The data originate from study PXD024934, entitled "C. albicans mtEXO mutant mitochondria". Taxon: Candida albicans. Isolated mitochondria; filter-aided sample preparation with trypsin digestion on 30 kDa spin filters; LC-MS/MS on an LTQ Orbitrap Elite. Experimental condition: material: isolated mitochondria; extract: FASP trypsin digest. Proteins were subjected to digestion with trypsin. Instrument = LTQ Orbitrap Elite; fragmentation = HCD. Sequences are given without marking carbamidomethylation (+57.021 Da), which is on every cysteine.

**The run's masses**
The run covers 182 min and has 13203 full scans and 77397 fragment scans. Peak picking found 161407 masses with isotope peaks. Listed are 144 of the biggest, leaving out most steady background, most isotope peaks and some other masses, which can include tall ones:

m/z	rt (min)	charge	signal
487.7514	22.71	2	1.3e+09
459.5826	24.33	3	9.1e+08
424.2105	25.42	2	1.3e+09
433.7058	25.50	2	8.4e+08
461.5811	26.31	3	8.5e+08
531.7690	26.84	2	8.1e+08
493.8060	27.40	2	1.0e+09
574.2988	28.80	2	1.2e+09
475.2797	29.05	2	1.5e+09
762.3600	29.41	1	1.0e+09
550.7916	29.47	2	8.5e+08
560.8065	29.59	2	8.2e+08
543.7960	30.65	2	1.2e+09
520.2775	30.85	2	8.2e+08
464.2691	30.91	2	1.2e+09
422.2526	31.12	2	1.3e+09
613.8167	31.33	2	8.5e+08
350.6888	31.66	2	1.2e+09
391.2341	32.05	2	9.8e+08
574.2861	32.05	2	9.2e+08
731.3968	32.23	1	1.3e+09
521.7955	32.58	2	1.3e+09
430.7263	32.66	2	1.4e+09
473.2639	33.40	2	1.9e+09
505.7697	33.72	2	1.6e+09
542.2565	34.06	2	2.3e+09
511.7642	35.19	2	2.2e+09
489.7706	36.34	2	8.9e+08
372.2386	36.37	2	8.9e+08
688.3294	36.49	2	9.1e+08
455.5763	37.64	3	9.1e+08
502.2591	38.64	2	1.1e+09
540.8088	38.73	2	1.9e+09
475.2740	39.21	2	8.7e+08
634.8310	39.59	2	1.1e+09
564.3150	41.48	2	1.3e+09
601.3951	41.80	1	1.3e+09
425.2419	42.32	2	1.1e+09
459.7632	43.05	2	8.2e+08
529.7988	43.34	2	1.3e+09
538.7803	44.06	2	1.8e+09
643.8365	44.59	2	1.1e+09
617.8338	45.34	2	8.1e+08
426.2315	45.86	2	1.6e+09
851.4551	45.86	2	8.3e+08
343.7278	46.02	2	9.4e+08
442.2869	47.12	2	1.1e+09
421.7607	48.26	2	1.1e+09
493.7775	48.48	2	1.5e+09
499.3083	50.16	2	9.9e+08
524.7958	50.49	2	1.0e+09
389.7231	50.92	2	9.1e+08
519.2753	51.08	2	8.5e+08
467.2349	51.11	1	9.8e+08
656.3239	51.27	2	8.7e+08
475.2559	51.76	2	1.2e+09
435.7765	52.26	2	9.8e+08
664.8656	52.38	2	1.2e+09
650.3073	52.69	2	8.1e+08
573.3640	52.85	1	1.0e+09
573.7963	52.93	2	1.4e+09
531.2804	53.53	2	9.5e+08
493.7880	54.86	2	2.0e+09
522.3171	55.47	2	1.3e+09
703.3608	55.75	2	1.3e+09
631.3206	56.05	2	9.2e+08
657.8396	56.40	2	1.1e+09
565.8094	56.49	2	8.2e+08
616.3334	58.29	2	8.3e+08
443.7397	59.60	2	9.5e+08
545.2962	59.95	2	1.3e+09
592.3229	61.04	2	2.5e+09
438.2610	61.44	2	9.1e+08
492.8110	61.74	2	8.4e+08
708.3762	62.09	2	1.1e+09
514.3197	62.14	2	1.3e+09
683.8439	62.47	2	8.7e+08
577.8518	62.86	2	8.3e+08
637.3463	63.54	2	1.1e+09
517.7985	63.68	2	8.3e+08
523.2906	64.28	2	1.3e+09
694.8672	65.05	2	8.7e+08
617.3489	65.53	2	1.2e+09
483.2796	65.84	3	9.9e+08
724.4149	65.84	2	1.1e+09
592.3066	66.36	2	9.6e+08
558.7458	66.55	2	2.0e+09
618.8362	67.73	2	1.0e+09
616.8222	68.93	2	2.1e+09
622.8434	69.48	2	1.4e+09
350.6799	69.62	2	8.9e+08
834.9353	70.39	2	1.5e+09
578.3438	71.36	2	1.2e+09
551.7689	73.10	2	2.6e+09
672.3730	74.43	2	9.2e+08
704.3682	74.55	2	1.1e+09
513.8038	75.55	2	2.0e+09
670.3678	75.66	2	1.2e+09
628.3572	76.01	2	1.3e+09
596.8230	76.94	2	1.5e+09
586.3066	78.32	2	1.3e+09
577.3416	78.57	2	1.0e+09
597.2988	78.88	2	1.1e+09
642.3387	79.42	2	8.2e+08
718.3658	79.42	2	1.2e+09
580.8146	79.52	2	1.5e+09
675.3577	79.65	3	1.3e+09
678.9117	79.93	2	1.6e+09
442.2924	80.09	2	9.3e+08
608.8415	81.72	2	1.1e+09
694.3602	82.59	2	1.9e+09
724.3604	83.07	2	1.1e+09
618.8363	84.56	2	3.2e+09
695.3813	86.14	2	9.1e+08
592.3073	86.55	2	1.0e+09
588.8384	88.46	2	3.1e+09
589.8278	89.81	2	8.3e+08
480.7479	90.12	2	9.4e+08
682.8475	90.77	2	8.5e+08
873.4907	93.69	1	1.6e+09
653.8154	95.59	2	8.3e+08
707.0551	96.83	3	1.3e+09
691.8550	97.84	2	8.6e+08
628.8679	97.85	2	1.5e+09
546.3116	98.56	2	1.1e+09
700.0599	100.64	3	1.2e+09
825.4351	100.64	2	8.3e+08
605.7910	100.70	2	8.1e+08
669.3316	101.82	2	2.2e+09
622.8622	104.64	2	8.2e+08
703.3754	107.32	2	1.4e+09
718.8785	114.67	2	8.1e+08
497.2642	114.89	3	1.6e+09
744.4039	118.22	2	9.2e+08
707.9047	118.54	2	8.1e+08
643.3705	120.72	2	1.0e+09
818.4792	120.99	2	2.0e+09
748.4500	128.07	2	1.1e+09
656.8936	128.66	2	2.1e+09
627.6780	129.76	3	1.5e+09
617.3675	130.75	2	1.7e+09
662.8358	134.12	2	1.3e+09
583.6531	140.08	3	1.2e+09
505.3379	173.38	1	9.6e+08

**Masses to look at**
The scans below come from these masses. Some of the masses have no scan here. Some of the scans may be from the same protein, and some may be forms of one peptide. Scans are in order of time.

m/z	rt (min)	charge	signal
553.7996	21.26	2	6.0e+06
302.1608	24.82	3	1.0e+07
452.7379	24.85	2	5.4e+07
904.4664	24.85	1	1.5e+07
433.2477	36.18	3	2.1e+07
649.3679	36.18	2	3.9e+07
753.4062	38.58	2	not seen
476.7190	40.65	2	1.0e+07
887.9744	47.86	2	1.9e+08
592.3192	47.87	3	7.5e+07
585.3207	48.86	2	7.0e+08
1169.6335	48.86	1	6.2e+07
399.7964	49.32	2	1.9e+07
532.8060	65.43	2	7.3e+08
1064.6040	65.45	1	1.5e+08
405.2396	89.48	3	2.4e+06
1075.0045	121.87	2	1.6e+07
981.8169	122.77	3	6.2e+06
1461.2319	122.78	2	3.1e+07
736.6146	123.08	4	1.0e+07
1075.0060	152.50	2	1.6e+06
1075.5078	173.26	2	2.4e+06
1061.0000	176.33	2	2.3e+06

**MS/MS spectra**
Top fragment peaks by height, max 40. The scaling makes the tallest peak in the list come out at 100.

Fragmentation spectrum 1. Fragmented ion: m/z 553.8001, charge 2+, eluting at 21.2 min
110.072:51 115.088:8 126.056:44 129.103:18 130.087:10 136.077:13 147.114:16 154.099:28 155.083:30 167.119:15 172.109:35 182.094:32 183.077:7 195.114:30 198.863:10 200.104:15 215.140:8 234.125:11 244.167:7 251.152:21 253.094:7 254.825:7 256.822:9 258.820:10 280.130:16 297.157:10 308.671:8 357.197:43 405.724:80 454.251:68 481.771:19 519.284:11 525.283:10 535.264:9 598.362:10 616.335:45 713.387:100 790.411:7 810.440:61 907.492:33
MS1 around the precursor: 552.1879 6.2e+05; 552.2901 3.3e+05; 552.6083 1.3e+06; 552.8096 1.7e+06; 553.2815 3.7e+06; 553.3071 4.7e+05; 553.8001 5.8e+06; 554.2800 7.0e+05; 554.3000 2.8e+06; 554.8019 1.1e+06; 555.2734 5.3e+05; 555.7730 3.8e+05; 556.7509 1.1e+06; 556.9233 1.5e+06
Matched peaks: 147.114 -> y1 +K, 519.284 -> y5, 616.335 -> y6 +P, 308.671 -> y6^2+, 713.387 -> y7 +P, 357.197 -> y7^2+, 810.440 -> y8 +P, 405.724 -> y8^2+, 907.492 -> y9 +P, 454.251 -> y9^2+, 200.104 -> b2 +QA, 297.157 -> b3 +P, 129.103 -> y1-H2O, 130.087 -> y1-NH3, 182.094 -> b2-H2O, 183.077 -> b2-NH3, 280.130 -> b3-NH3, 172.109 -> a2, 167.119 -> internal PP-CO, 195.114 -> internal PP
Possible sequences:
1. QAPPPPPSSTK [99%]
From: Lipid-binding protein (LSP1, Q59KV8)

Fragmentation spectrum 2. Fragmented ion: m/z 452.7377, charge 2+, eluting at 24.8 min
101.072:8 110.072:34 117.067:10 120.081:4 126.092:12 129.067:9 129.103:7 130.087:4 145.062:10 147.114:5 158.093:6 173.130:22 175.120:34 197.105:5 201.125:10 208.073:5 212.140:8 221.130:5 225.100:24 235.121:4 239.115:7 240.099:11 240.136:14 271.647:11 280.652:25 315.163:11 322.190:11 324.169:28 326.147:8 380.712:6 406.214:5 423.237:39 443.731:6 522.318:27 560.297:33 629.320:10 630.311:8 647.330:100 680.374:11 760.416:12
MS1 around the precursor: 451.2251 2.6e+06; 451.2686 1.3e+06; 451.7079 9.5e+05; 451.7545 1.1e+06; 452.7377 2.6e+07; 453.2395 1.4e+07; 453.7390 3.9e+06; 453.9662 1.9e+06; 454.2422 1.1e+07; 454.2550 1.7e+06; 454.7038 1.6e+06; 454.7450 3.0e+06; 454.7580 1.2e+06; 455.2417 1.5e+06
Matched peaks: 175.120 -> y1 +R, 322.190 -> y2 +F, 423.237 -> y3 +T, 560.297 -> y4 +H, 280.652 -> y4^2+, 647.330 -> y5 +S, 324.169 -> y5^2+, 760.416 -> y6 +I, 380.712 -> y6^2+, 145.062 -> b2 +GS, 158.093 -> y1-NH3, 406.214 -> y3-NH3, 271.647 -> y4-H2O^2+, 629.320 -> y5-H2O, 315.163 -> y5-H2O^2+, 240.136 -> b3-H2O, 117.067 -> a2, 443.731 -> parent-H2O^2+, 173.130 -> internal SI-CO, 197.105 -> internal SH-CO, 201.125 -> internal SI, 225.100 -> internal SH, 239.115 -> internal HT, 326.147 -> internal SHT, 110.072 -> Imm-H, 120.081 -> Imm-F
Possible sequences:
1. GSISHTFR [99%]
From: Lipid-binding protein (LSP1, Q59KV8)

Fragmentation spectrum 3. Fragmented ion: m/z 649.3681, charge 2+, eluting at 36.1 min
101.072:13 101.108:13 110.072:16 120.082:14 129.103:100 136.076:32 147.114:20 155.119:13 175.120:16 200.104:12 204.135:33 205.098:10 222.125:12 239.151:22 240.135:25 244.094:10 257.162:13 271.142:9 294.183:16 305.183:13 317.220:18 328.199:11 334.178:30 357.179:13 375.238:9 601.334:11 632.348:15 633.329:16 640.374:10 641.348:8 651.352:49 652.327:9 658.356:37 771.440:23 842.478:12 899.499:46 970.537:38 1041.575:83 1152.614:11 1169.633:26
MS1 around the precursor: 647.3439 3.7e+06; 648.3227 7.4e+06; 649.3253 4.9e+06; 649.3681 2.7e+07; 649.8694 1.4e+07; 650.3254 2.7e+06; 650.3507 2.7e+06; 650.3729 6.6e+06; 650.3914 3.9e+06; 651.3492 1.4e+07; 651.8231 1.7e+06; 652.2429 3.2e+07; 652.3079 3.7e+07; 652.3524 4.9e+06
Matched peaks: 175.120 -> y1 +R, 375.238 -> y3 +LS, 601.334 -> y5 +PE, 658.356 -> y6 +G, 771.440 -> y7 +L, 842.478 -> y8 +A, 899.499 -> y9 +G, 970.537 -> y10 +A, 1041.575 -> y11 +A, 1169.633 -> y12 +Q, 257.162 -> b2 +KQ, 328.199 -> b3 +A, 1152.614 -> y12-NH3, 239.151 -> b2-H2O, 240.135 -> b2-NH3, 101.108 -> a1, 200.104 -> internal QA, 271.142 -> internal QAA, 101.072 -> Imm-Q
Possible sequences:
1. KQAAGALGPELSR [99%]
From: Lipid-binding protein (LSP1, Q59KV8)

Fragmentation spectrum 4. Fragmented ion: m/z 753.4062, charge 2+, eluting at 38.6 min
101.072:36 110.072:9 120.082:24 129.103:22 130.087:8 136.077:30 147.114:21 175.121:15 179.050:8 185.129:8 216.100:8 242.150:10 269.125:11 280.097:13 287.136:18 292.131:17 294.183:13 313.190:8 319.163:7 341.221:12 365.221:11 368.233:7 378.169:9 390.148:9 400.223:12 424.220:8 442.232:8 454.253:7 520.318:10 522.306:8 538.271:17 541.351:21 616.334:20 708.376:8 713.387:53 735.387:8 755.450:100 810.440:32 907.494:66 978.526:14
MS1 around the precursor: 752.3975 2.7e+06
Compared with scan 1, this peptide measures about 399.21 Da heavier. The peaks in common include scan 1's y1, y6, y7, y8, y9 and y9^2+.
Matched peaks: 147.114 -> y1 +K, 616.334 -> y6, 713.387 -> y7 +P, 810.440 -> y8 +P, 907.494 -> y9 +P, 454.253 -> y9^2+, 978.526 -> y10 +A, 287.136 -> b3 +ASQ, 400.223 -> b4 +L, 129.103 -> y1-H2O, 130.087 -> y1-NH3, 269.125 -> b3-H2O, 313.190 -> internal LQA, 101.072 -> Imm-Q
Possible sequences:
1. ASQLQAPPPPPSSTK [99%]
From: Lipid-binding protein (LSP1, Q59KV8)

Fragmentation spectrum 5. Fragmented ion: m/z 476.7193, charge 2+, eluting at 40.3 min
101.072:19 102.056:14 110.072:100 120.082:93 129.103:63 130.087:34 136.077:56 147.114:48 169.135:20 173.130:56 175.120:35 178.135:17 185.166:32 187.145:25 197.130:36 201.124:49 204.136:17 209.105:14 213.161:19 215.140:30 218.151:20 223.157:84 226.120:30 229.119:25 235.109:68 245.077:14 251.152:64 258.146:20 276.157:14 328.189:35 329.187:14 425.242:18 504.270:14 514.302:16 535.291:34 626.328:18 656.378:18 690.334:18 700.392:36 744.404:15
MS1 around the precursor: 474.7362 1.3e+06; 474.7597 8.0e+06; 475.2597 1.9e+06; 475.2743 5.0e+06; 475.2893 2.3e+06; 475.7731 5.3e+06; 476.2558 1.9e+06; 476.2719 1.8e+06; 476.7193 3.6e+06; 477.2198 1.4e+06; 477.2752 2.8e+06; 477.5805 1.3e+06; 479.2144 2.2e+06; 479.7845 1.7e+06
Matched peaks: 147.114 -> y1 +K, 218.151 -> y2 +A, 690.334 -> y6, 129.103 -> y1-H2O, 130.087 -> y1-NH3, 201.124 -> y2-NH3, 329.187 -> y3-H2O, 235.109 -> a2, 102.056 -> Imm-E, 120.082 -> Imm-F
Possible sequences:
1. DFDEVEAK [90%]
From: Lipid-binding protein (LSP1, Q59KV8)

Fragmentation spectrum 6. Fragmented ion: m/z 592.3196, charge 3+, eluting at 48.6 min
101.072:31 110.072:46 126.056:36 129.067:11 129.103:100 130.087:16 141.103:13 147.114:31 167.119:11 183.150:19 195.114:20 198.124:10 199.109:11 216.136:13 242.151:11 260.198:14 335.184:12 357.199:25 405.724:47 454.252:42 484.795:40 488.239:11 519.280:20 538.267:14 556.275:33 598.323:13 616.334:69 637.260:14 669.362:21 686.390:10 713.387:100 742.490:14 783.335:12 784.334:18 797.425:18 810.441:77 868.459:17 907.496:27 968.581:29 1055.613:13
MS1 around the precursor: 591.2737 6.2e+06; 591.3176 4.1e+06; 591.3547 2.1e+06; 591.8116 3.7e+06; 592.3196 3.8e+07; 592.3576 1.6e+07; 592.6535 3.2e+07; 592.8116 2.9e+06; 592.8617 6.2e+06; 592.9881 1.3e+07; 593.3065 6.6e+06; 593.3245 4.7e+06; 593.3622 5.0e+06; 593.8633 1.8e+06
Compared with scan 4, the neutral mass is about 269.14 Da heavier. Recurring here: scan 4's y1, y6, y7, y8, y9 and y9^2+. Shifted by that mass: scan 4's b3 to 556.275 (b6 here), b4 to 669.362 (b7 here).
Matched peaks: 147.114 -> y1 +K, 519.280 -> y5, 616.334 -> y6 +P, 713.387 -> y7 +P, 357.199 -> y7^2+, 810.441 -> y8 +P, 405.724 -> y8^2+, 907.496 -> y9 +P, 454.252 -> y9^2+, 556.275 -> b6, 669.362 -> b7 +L, 797.425 -> b8 +Q, 868.459 -> b9 +A, 129.103 -> y1-H2O, 130.087 -> y1-NH3, 598.323 -> y6-H2O, 538.267 -> b6-H2O, 141.103 -> a2, 242.151 -> a3, 167.119 -> internal PP-CO, 195.114 -> internal PP, 199.109 -> internal PT, 101.072 -> Imm-Q
Possible sequences:
1. APTASQLQAPPPPPSSTK [99%]
From: Lipid-binding protein (LSP1, Q59KV8)

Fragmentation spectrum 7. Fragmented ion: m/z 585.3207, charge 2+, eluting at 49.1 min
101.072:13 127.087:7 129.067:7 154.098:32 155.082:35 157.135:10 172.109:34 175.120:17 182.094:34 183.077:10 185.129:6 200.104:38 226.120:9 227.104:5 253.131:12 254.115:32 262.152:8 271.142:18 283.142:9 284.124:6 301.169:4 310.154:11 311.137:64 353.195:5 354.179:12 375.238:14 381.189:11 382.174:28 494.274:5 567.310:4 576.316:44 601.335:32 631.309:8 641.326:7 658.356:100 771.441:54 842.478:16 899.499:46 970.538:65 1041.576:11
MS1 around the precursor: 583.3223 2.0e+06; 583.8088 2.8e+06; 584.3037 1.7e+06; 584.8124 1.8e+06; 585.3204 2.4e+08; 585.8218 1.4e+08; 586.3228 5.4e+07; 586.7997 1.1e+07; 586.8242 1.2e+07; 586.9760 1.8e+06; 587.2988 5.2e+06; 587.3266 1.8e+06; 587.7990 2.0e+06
Relative to scan 3, the neutral mass is about 128.09 Da lighter. Shared peaks include that scan's y3, y5, y6, y7, y8, y9, y10 and y11. Moved by the same mass: that scan's b3 to 200.104 (b2 here).
Matched peaks: 175.120 -> y1 +R, 262.152 -> y2 +S, 375.238 -> y3 +L, 601.335 -> y5 +PE, 658.356 -> y6 +G, 771.441 -> y7 +L, 842.478 -> y8 +A, 899.499 -> y9 +G, 970.538 -> y10 +A, 1041.576 -> y11 +A, 200.104 -> b2 +QA, 271.142 -> b3 +A, 641.326 -> y6-NH3, 182.094 -> b2-H2O, 183.077 -> b2-NH3, 253.131 -> b3-H2O, 254.115 -> b3-NH3, 310.154 -> b4-H2O, 311.137 -> b4-NH3, 381.189 -> b5-H2O, 382.174 -> b5-NH3, 494.274 -> b6-H2O, 101.072 -> a1, 172.109 -> a2, 576.316 -> parent-H2O^2+, 127.087 -> internal GP-CO, 129.067 -> internal AG, 155.082 -> internal GP, 157.135 -> internal AL-CO, 185.129 -> internal AL, 227.104 -> internal PE, 284.124 -> internal GPE
Possible sequences:
1. QAAGALGPELSR [99%]
From: Lipid-binding protein (LSP1, Q59KV8)

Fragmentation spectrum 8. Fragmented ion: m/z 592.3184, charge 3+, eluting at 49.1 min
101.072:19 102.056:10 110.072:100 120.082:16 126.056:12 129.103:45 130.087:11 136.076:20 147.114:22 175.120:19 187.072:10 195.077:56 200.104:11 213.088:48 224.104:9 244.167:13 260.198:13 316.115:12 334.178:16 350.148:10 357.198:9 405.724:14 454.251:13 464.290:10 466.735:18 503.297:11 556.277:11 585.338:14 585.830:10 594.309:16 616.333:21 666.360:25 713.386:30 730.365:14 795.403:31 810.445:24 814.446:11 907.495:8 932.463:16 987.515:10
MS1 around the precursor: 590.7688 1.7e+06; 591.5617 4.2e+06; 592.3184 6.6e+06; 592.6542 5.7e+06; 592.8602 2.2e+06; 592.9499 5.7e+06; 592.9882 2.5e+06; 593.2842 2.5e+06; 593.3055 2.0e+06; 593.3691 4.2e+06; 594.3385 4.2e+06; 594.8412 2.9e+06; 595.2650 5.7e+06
Same precursor as scan 6. Shared peaks include that scan's y1, y6, y7, y7^2+, y8, y8^2+, y9 and y9^2+.
Matched peaks: 147.114 -> y1 +K, 616.333 -> y6, 713.386 -> y7 +P, 357.198 -> y7^2+, 810.445 -> y8 +P, 405.724 -> y8^2+, 907.495 -> y9 +P, 454.251 -> y9^2+, 556.277 -> b6, 129.103 -> y1-H2O, 130.087 -> y1-NH3, 101.072 -> Imm-Q
Possible sequences:
1. APTASQLQAPPPPPSSTK [90%]
From: Lipid-binding protein (LSP1, Q59KV8)

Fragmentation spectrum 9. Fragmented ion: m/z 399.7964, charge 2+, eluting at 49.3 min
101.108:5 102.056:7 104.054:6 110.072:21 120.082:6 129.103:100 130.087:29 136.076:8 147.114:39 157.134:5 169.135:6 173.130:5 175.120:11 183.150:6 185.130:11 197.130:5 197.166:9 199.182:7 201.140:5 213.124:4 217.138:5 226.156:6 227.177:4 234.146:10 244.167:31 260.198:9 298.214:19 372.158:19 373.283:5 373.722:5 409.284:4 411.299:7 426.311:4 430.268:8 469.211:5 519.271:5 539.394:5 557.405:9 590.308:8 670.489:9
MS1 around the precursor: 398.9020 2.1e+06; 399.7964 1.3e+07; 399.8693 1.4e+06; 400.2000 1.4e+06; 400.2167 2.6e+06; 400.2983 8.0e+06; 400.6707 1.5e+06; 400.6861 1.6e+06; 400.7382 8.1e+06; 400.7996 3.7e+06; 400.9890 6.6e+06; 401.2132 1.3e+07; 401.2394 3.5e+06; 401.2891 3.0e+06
Matched peaks: 147.114 -> y1 +K, 260.198 -> y2 +I, 373.283 -> y3 +L, 557.405 -> y5 +AI, 670.489 -> y6 +L, 426.311 -> b4, 539.394 -> b5 +L, 129.103 -> y1-H2O, 130.087 -> y1-NH3, 409.284 -> b4-NH3, 101.108 -> a1, 298.214 -> internal LAI, 411.299 -> internal LAIL
Possible sequences:
1. KLAILIK [99%]
From: Lipid-binding protein (LSP1, Q59KV8)

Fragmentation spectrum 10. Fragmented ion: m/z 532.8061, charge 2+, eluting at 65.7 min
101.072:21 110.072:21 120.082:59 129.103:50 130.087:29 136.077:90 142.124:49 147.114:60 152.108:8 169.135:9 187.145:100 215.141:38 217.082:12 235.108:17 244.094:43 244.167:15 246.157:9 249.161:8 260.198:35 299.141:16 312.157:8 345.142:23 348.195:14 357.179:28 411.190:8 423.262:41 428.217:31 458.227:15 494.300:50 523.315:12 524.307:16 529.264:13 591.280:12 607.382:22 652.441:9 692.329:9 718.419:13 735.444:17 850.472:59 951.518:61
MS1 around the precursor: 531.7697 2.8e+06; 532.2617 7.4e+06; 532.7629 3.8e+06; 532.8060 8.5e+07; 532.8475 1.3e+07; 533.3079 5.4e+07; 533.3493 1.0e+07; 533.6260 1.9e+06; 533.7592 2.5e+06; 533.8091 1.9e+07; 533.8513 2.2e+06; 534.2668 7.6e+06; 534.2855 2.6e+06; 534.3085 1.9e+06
Matched peaks: 147.114 -> y1 +K, 260.198 -> y2 +L, 423.262 -> y3 +Y, 494.300 -> y4 +A, 607.382 -> y5 +I, 735.444 -> y6 +Q, 850.472 -> y7 +D, 951.518 -> y8 +T, 215.141 -> b2 +IT, 458.227 -> b4 +DQ, 129.103 -> y1-H2O, 130.087 -> y1-NH3, 718.419 -> y6-NH3, 312.157 -> b3-H2O, 187.145 -> a2, 217.082 -> internal TD, 235.108 -> internal AY, 244.094 -> internal DQ, 345.142 -> internal TDQ, 348.195 -> internal IAY, 357.179 -> internal DQI, 428.217 -> internal DQIA, 101.072 -> Imm-Q, 136.077 -> Imm-Y
Possible sequences:
1. ITDQIAYLK [99%]
From: Lipid-binding protein (LSP1, Q59KV8)

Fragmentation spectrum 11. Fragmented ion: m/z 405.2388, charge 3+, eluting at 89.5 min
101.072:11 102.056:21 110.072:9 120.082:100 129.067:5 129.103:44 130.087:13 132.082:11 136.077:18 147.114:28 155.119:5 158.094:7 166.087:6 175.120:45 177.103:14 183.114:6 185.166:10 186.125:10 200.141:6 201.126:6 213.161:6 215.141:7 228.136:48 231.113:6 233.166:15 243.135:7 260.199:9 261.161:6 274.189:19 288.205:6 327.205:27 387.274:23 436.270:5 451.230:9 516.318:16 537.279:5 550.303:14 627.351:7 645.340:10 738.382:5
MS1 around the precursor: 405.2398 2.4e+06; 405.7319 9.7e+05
Matched peaks: 175.120 -> y1 +R, 274.189 -> y2 +V, 387.274 -> y3 +L, 516.318 -> y4 +E, 228.136 -> b2 +IN, 327.205 -> b3 +V, 158.094 -> y1-NH3, 627.351 -> y5-NH3, 200.141 -> a2, 101.072 -> Imm-Q, 102.056 -> Imm-E
Possible sequences:
1. INVLEQELVR at M+1 [99%]
From: Lipid-binding protein (LSP1, Q59KV8)

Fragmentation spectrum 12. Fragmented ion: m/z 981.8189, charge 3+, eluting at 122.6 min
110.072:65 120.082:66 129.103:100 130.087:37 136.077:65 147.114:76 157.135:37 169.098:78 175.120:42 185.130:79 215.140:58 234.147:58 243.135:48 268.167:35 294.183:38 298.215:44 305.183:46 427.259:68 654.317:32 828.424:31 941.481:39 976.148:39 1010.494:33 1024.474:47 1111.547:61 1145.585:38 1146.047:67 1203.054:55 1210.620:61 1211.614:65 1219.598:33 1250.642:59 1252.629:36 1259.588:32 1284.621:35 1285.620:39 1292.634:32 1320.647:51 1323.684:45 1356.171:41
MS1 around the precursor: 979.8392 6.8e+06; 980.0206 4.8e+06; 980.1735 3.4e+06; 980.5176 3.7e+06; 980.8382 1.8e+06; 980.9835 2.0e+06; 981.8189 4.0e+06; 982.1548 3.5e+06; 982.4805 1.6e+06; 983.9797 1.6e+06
Matched peaks: 147.114 -> y1 +K, 234.147 -> y2 +S, 305.183 -> y3 +A, 654.317 -> y6 +GYE, 185.130 -> b2 +AL, 298.215 -> b3 +L, 427.259 -> b4 +E, 1145.585 -> b21^2+, 129.103 -> y1-H2O, 130.087 -> y1-NH3, 157.135 -> a2, 976.148 -> parent-NH3^3+, 136.077 -> Imm-Y
Possible sequences:
1. ALLELLDESPVTPGETRPAYDGYEASK and a sodium ion in place of a proton (+21.982 Da), position not fixed by the fragments [40%]
From: Lipid-binding protein (LSP1, Q59KV8), if the peptide is right

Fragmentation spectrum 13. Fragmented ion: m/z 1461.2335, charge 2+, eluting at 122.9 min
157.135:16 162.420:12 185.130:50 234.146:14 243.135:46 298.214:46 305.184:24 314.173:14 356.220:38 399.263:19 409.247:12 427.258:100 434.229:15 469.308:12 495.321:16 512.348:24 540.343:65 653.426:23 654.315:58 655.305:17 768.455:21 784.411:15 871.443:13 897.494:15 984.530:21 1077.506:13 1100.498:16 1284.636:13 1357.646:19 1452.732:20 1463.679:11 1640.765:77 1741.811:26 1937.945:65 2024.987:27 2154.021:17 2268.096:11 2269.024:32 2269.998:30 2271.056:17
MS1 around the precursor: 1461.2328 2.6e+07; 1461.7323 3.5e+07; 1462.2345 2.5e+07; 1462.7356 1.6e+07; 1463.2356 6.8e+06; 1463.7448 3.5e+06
Matched peaks: 234.146 -> y2 +SK, 305.184 -> y3 +A, 434.229 -> y4 +E, 654.315 -> y6 +GY, 1100.498 -> y10, 1357.646 -> y12 +TR, 1640.765 -> y15 +PGE, 1741.811 -> y16 +T, 1937.945 -> y18 +PV, 2154.021 -> y20 +ES, 1077.506 -> y20^2+, 2269.024 -> y21 +D, 185.130 -> b2 +AL, 298.214 -> b3 +L, 427.258 -> b4 +E, 540.343 -> b5 +L, 653.426 -> b6 +L, 768.455 -> b7 +D, 897.494 -> b8 +E, 984.530 -> b9 +S, 409.247 -> b4-H2O, 157.135 -> a2, 399.263 -> a4, 512.348 -> a5, 1452.732 -> parent-NH3^2+, 243.135 -> internal LE, 356.220 -> internal LLE, 469.308 -> internal LLEL
Possible sequences:
1. ALLELLDESPVTPGETRPAYDGYEASK [99%]
From: Lipid-binding protein (LSP1, Q59KV8)

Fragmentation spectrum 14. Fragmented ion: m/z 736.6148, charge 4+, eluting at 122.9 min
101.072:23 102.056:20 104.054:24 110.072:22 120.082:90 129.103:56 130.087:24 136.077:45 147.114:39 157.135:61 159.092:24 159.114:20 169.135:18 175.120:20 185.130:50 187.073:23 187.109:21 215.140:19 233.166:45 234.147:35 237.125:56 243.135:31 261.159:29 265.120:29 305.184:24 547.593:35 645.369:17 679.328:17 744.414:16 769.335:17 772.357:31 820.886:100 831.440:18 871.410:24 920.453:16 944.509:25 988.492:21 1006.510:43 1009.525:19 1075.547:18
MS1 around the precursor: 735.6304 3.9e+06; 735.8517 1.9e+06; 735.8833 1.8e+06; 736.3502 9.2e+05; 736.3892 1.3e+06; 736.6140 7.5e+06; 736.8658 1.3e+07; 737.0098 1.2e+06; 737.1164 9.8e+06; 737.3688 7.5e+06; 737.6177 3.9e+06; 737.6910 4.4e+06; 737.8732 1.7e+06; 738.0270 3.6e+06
Matched peaks: 147.114 -> y1 +K, 234.147 -> y2 +S, 305.184 -> y3 +A, 769.335 -> y7, 679.328 -> y12^2+, 772.357 -> y14^2+ +GE, 820.886 -> y15^2+ +P, 547.593 -> y15^3+, 871.410 -> y16^2+ +T, 920.453 -> y25^3+, 185.130 -> b2 +AL, 1006.510 -> b9, 129.103 -> y1-H2O, 130.087 -> y1-NH3, 157.135 -> a2, 187.073 -> internal GE, 215.140 -> internal LE-CO, 243.135 -> internal LE, 102.056 -> Imm-E, 136.077 -> Imm-Y
Possible sequences:
1. ALLELLDESPVTPGETRPAYDGYEASK and a sodium ion in place of a proton (+21.982 Da), position not fixed by the fragments [40%]
From: Lipid-binding protein (LSP1, Q59KV8), if the peptide is right

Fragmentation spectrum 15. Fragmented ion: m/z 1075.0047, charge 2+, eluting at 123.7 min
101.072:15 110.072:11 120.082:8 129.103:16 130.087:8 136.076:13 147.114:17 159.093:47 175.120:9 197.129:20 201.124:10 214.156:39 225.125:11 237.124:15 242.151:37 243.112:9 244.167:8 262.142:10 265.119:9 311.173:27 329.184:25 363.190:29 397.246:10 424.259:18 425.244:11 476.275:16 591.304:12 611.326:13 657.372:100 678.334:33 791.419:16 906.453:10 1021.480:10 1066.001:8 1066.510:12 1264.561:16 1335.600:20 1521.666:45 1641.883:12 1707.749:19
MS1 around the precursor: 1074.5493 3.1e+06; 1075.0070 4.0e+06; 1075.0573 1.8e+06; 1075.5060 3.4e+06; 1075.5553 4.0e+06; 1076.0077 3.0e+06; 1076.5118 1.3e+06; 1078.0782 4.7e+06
Matched peaks: 147.114 -> y1 +K, 262.142 -> y2 +D, 363.190 -> y3 +T, 476.275 -> y4 +I, 591.304 -> y5 +D, 678.334 -> y6 +S, 791.419 -> y7 +I, 906.453 -> y8 +D, 1021.480 -> y9 +D, 1264.561 -> y11 +NE, 1335.600 -> y12 +A, 1521.666 -> y14 +GE, 1707.749 -> y15 +W, 242.151 -> b2 +QL, 329.184 -> b3 +S, 129.103 -> y1-H2O, 130.087 -> y1-NH3, 225.125 -> b2-NH3, 311.173 -> b3-H2O, 424.259 -> b4-H2O, 425.244 -> b4-NH3, 611.326 -> b5-NH3, 101.072 -> a1, 214.156 -> a2, 1066.001 -> parent-H2O^2+, 201.124 -> internal LS, 159.093 -> Imm-W, 1066.510 -> parent-H2O^2+ M+1
Possible sequences:
1. QLSLWGEANEDDISDITDK [99%]
From: Lipid-binding protein (LSP1, Q59KV8)

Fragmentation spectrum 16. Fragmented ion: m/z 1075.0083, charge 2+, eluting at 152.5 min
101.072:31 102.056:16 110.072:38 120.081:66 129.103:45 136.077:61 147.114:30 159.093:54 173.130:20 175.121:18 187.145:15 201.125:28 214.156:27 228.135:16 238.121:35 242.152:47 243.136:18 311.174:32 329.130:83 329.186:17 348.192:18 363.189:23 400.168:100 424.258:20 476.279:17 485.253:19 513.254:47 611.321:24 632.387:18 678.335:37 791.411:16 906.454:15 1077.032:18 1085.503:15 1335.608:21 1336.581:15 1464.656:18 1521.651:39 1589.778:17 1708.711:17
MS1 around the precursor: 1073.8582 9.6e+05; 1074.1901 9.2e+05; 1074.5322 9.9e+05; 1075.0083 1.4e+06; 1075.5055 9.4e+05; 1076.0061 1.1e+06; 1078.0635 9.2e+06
The same precursor as scan 15, but 29 min later. The peaks in common include that scan's y1, y3, y4, y6, y7, y8, y12 and y14.
Matched peaks: 147.114 -> y1 +K, 363.189 -> y3 +TD, 476.279 -> y4 +I, 678.335 -> y6 +SD, 791.411 -> y7 +I, 906.454 -> y8 +D, 1335.608 -> y12, 1464.656 -> y13 +E, 1521.651 -> y14 +G, 242.152 -> b2 +QL, 329.186 -> b3 +S, 129.103 -> y1-H2O, 311.174 -> b3-H2O, 424.258 -> b4-H2O, 611.321 -> b5-NH3, 101.072 -> a1, 214.156 -> a2, 102.056 -> Imm-E, 159.093 -> Imm-W
Possible sequences:
1. QLSLWGEANEDDISDITDK [99%]
From: Lipid-binding protein (LSP1, Q59KV8)

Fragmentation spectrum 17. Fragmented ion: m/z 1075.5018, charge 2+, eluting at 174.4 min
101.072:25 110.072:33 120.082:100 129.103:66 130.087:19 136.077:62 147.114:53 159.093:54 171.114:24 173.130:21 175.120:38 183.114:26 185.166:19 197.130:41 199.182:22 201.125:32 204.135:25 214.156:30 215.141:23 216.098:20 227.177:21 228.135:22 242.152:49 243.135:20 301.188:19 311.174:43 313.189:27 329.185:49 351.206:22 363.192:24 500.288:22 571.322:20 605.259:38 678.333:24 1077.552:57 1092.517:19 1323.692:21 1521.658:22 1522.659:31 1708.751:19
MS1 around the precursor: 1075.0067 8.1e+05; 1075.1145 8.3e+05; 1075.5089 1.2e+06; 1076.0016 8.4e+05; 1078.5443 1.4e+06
Relative to scan 16, this peptide measures about 0.99 Da heavier. Recurring here: scan 16's b2, b3, y1, y3 and y6. Shifted by that mass: scan 16's y14 to 1522.659.
Matched peaks: 147.114 -> y1 +K, 363.192 -> y3 +TD, 678.333 -> y6 +SDI, 1522.659 -> y14, 1708.751 -> y15 +W, 242.152 -> b2 +QL, 329.185 -> b3 +S, 129.103 -> y1-H2O, 130.087 -> y1-NH3, 311.174 -> b3-H2O, 101.072 -> a1, 214.156 -> a2, 301.188 -> a3, 159.093 -> Imm-W
Possible sequences:
1. QLSLWGEAN(+0.98)EDDISDITDK [70%]
From: Lipid-binding protein (LSP1, Q59KV8), if the peptide is right

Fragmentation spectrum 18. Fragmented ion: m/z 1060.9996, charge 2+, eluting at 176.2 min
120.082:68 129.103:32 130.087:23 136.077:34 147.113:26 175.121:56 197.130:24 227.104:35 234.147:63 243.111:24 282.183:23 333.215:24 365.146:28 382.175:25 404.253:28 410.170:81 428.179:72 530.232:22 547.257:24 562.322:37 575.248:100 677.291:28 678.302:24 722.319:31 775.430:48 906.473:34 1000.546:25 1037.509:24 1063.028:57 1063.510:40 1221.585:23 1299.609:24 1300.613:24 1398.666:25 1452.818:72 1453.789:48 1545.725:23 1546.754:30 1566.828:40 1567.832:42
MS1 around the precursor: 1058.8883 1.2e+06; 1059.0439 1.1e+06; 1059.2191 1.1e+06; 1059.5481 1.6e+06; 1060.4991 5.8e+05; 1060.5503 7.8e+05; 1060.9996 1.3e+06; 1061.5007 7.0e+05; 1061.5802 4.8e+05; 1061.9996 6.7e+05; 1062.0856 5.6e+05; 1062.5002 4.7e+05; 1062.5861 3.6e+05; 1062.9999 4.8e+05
Matched peaks: none
Possible sequences: unidentified

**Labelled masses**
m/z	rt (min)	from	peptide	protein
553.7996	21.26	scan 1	QAPPPPPSSTK	LSP1
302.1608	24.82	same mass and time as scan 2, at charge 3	GSISHTFR	LSP1
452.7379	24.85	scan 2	GSISHTFR	LSP1
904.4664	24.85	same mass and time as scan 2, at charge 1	GSISHTFR	LSP1
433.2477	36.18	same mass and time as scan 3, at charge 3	KQAAGALGPELSR	LSP1
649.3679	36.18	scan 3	KQAAGALGPELSR	LSP1
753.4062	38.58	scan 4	ASQLQAPPPPPSSTK	LSP1
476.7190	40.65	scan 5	DFDEVEAK	LSP1
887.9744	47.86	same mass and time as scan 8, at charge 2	APTASQLQAPPPPPSSTK	LSP1
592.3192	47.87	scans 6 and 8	APTASQLQAPPPPPSSTK	LSP1
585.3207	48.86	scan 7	QAAGALGPELSR	LSP1
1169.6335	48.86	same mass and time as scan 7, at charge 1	QAAGALGPELSR	LSP1
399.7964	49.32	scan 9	KLAILIK	LSP1
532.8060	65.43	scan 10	ITDQIAYLK	LSP1
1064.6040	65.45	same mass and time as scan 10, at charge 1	ITDQIAYLK	LSP1
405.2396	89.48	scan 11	INVLEQELVR at M+1	LSP1
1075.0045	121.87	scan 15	QLSLWGEANEDDISDITDK	LSP1
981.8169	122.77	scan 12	ALLELLDESPVTPGETRPAYDGYEASK with a sodium ion in place of a proton (+21.982 Da) (unlocalised) (only a guess)	LSP1, if the peptide is right
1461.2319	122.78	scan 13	ALLELLDESPVTPGETRPAYDGYEASK	LSP1
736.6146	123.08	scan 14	ALLELLDESPVTPGETRPAYDGYEASK with a sodium ion in place of a proton (+21.982 Da) (unlocalised) (only a guess)	LSP1, if the peptide is right
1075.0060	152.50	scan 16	QLSLWGEANEDDISDITDK	LSP1
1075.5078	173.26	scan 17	QLSLWGEAN(+0.98)EDDISDITDK (uncertain)	LSP1, if the peptide is right
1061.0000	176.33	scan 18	no label	-

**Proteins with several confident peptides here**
- Scans 1, 2, 3, 4, 5, 6, 7, 8, 9, 10, 11, 13, 15 and 16: 12 peptides of Lipid-binding protein (LSP1, Q59KV8). These scans cover residues 12-29, 36-63, 85-103, 149-157, 166-175, 222-248 and 307-314 of its 317 residues. Scans 12, 14 and 17 may belong here too.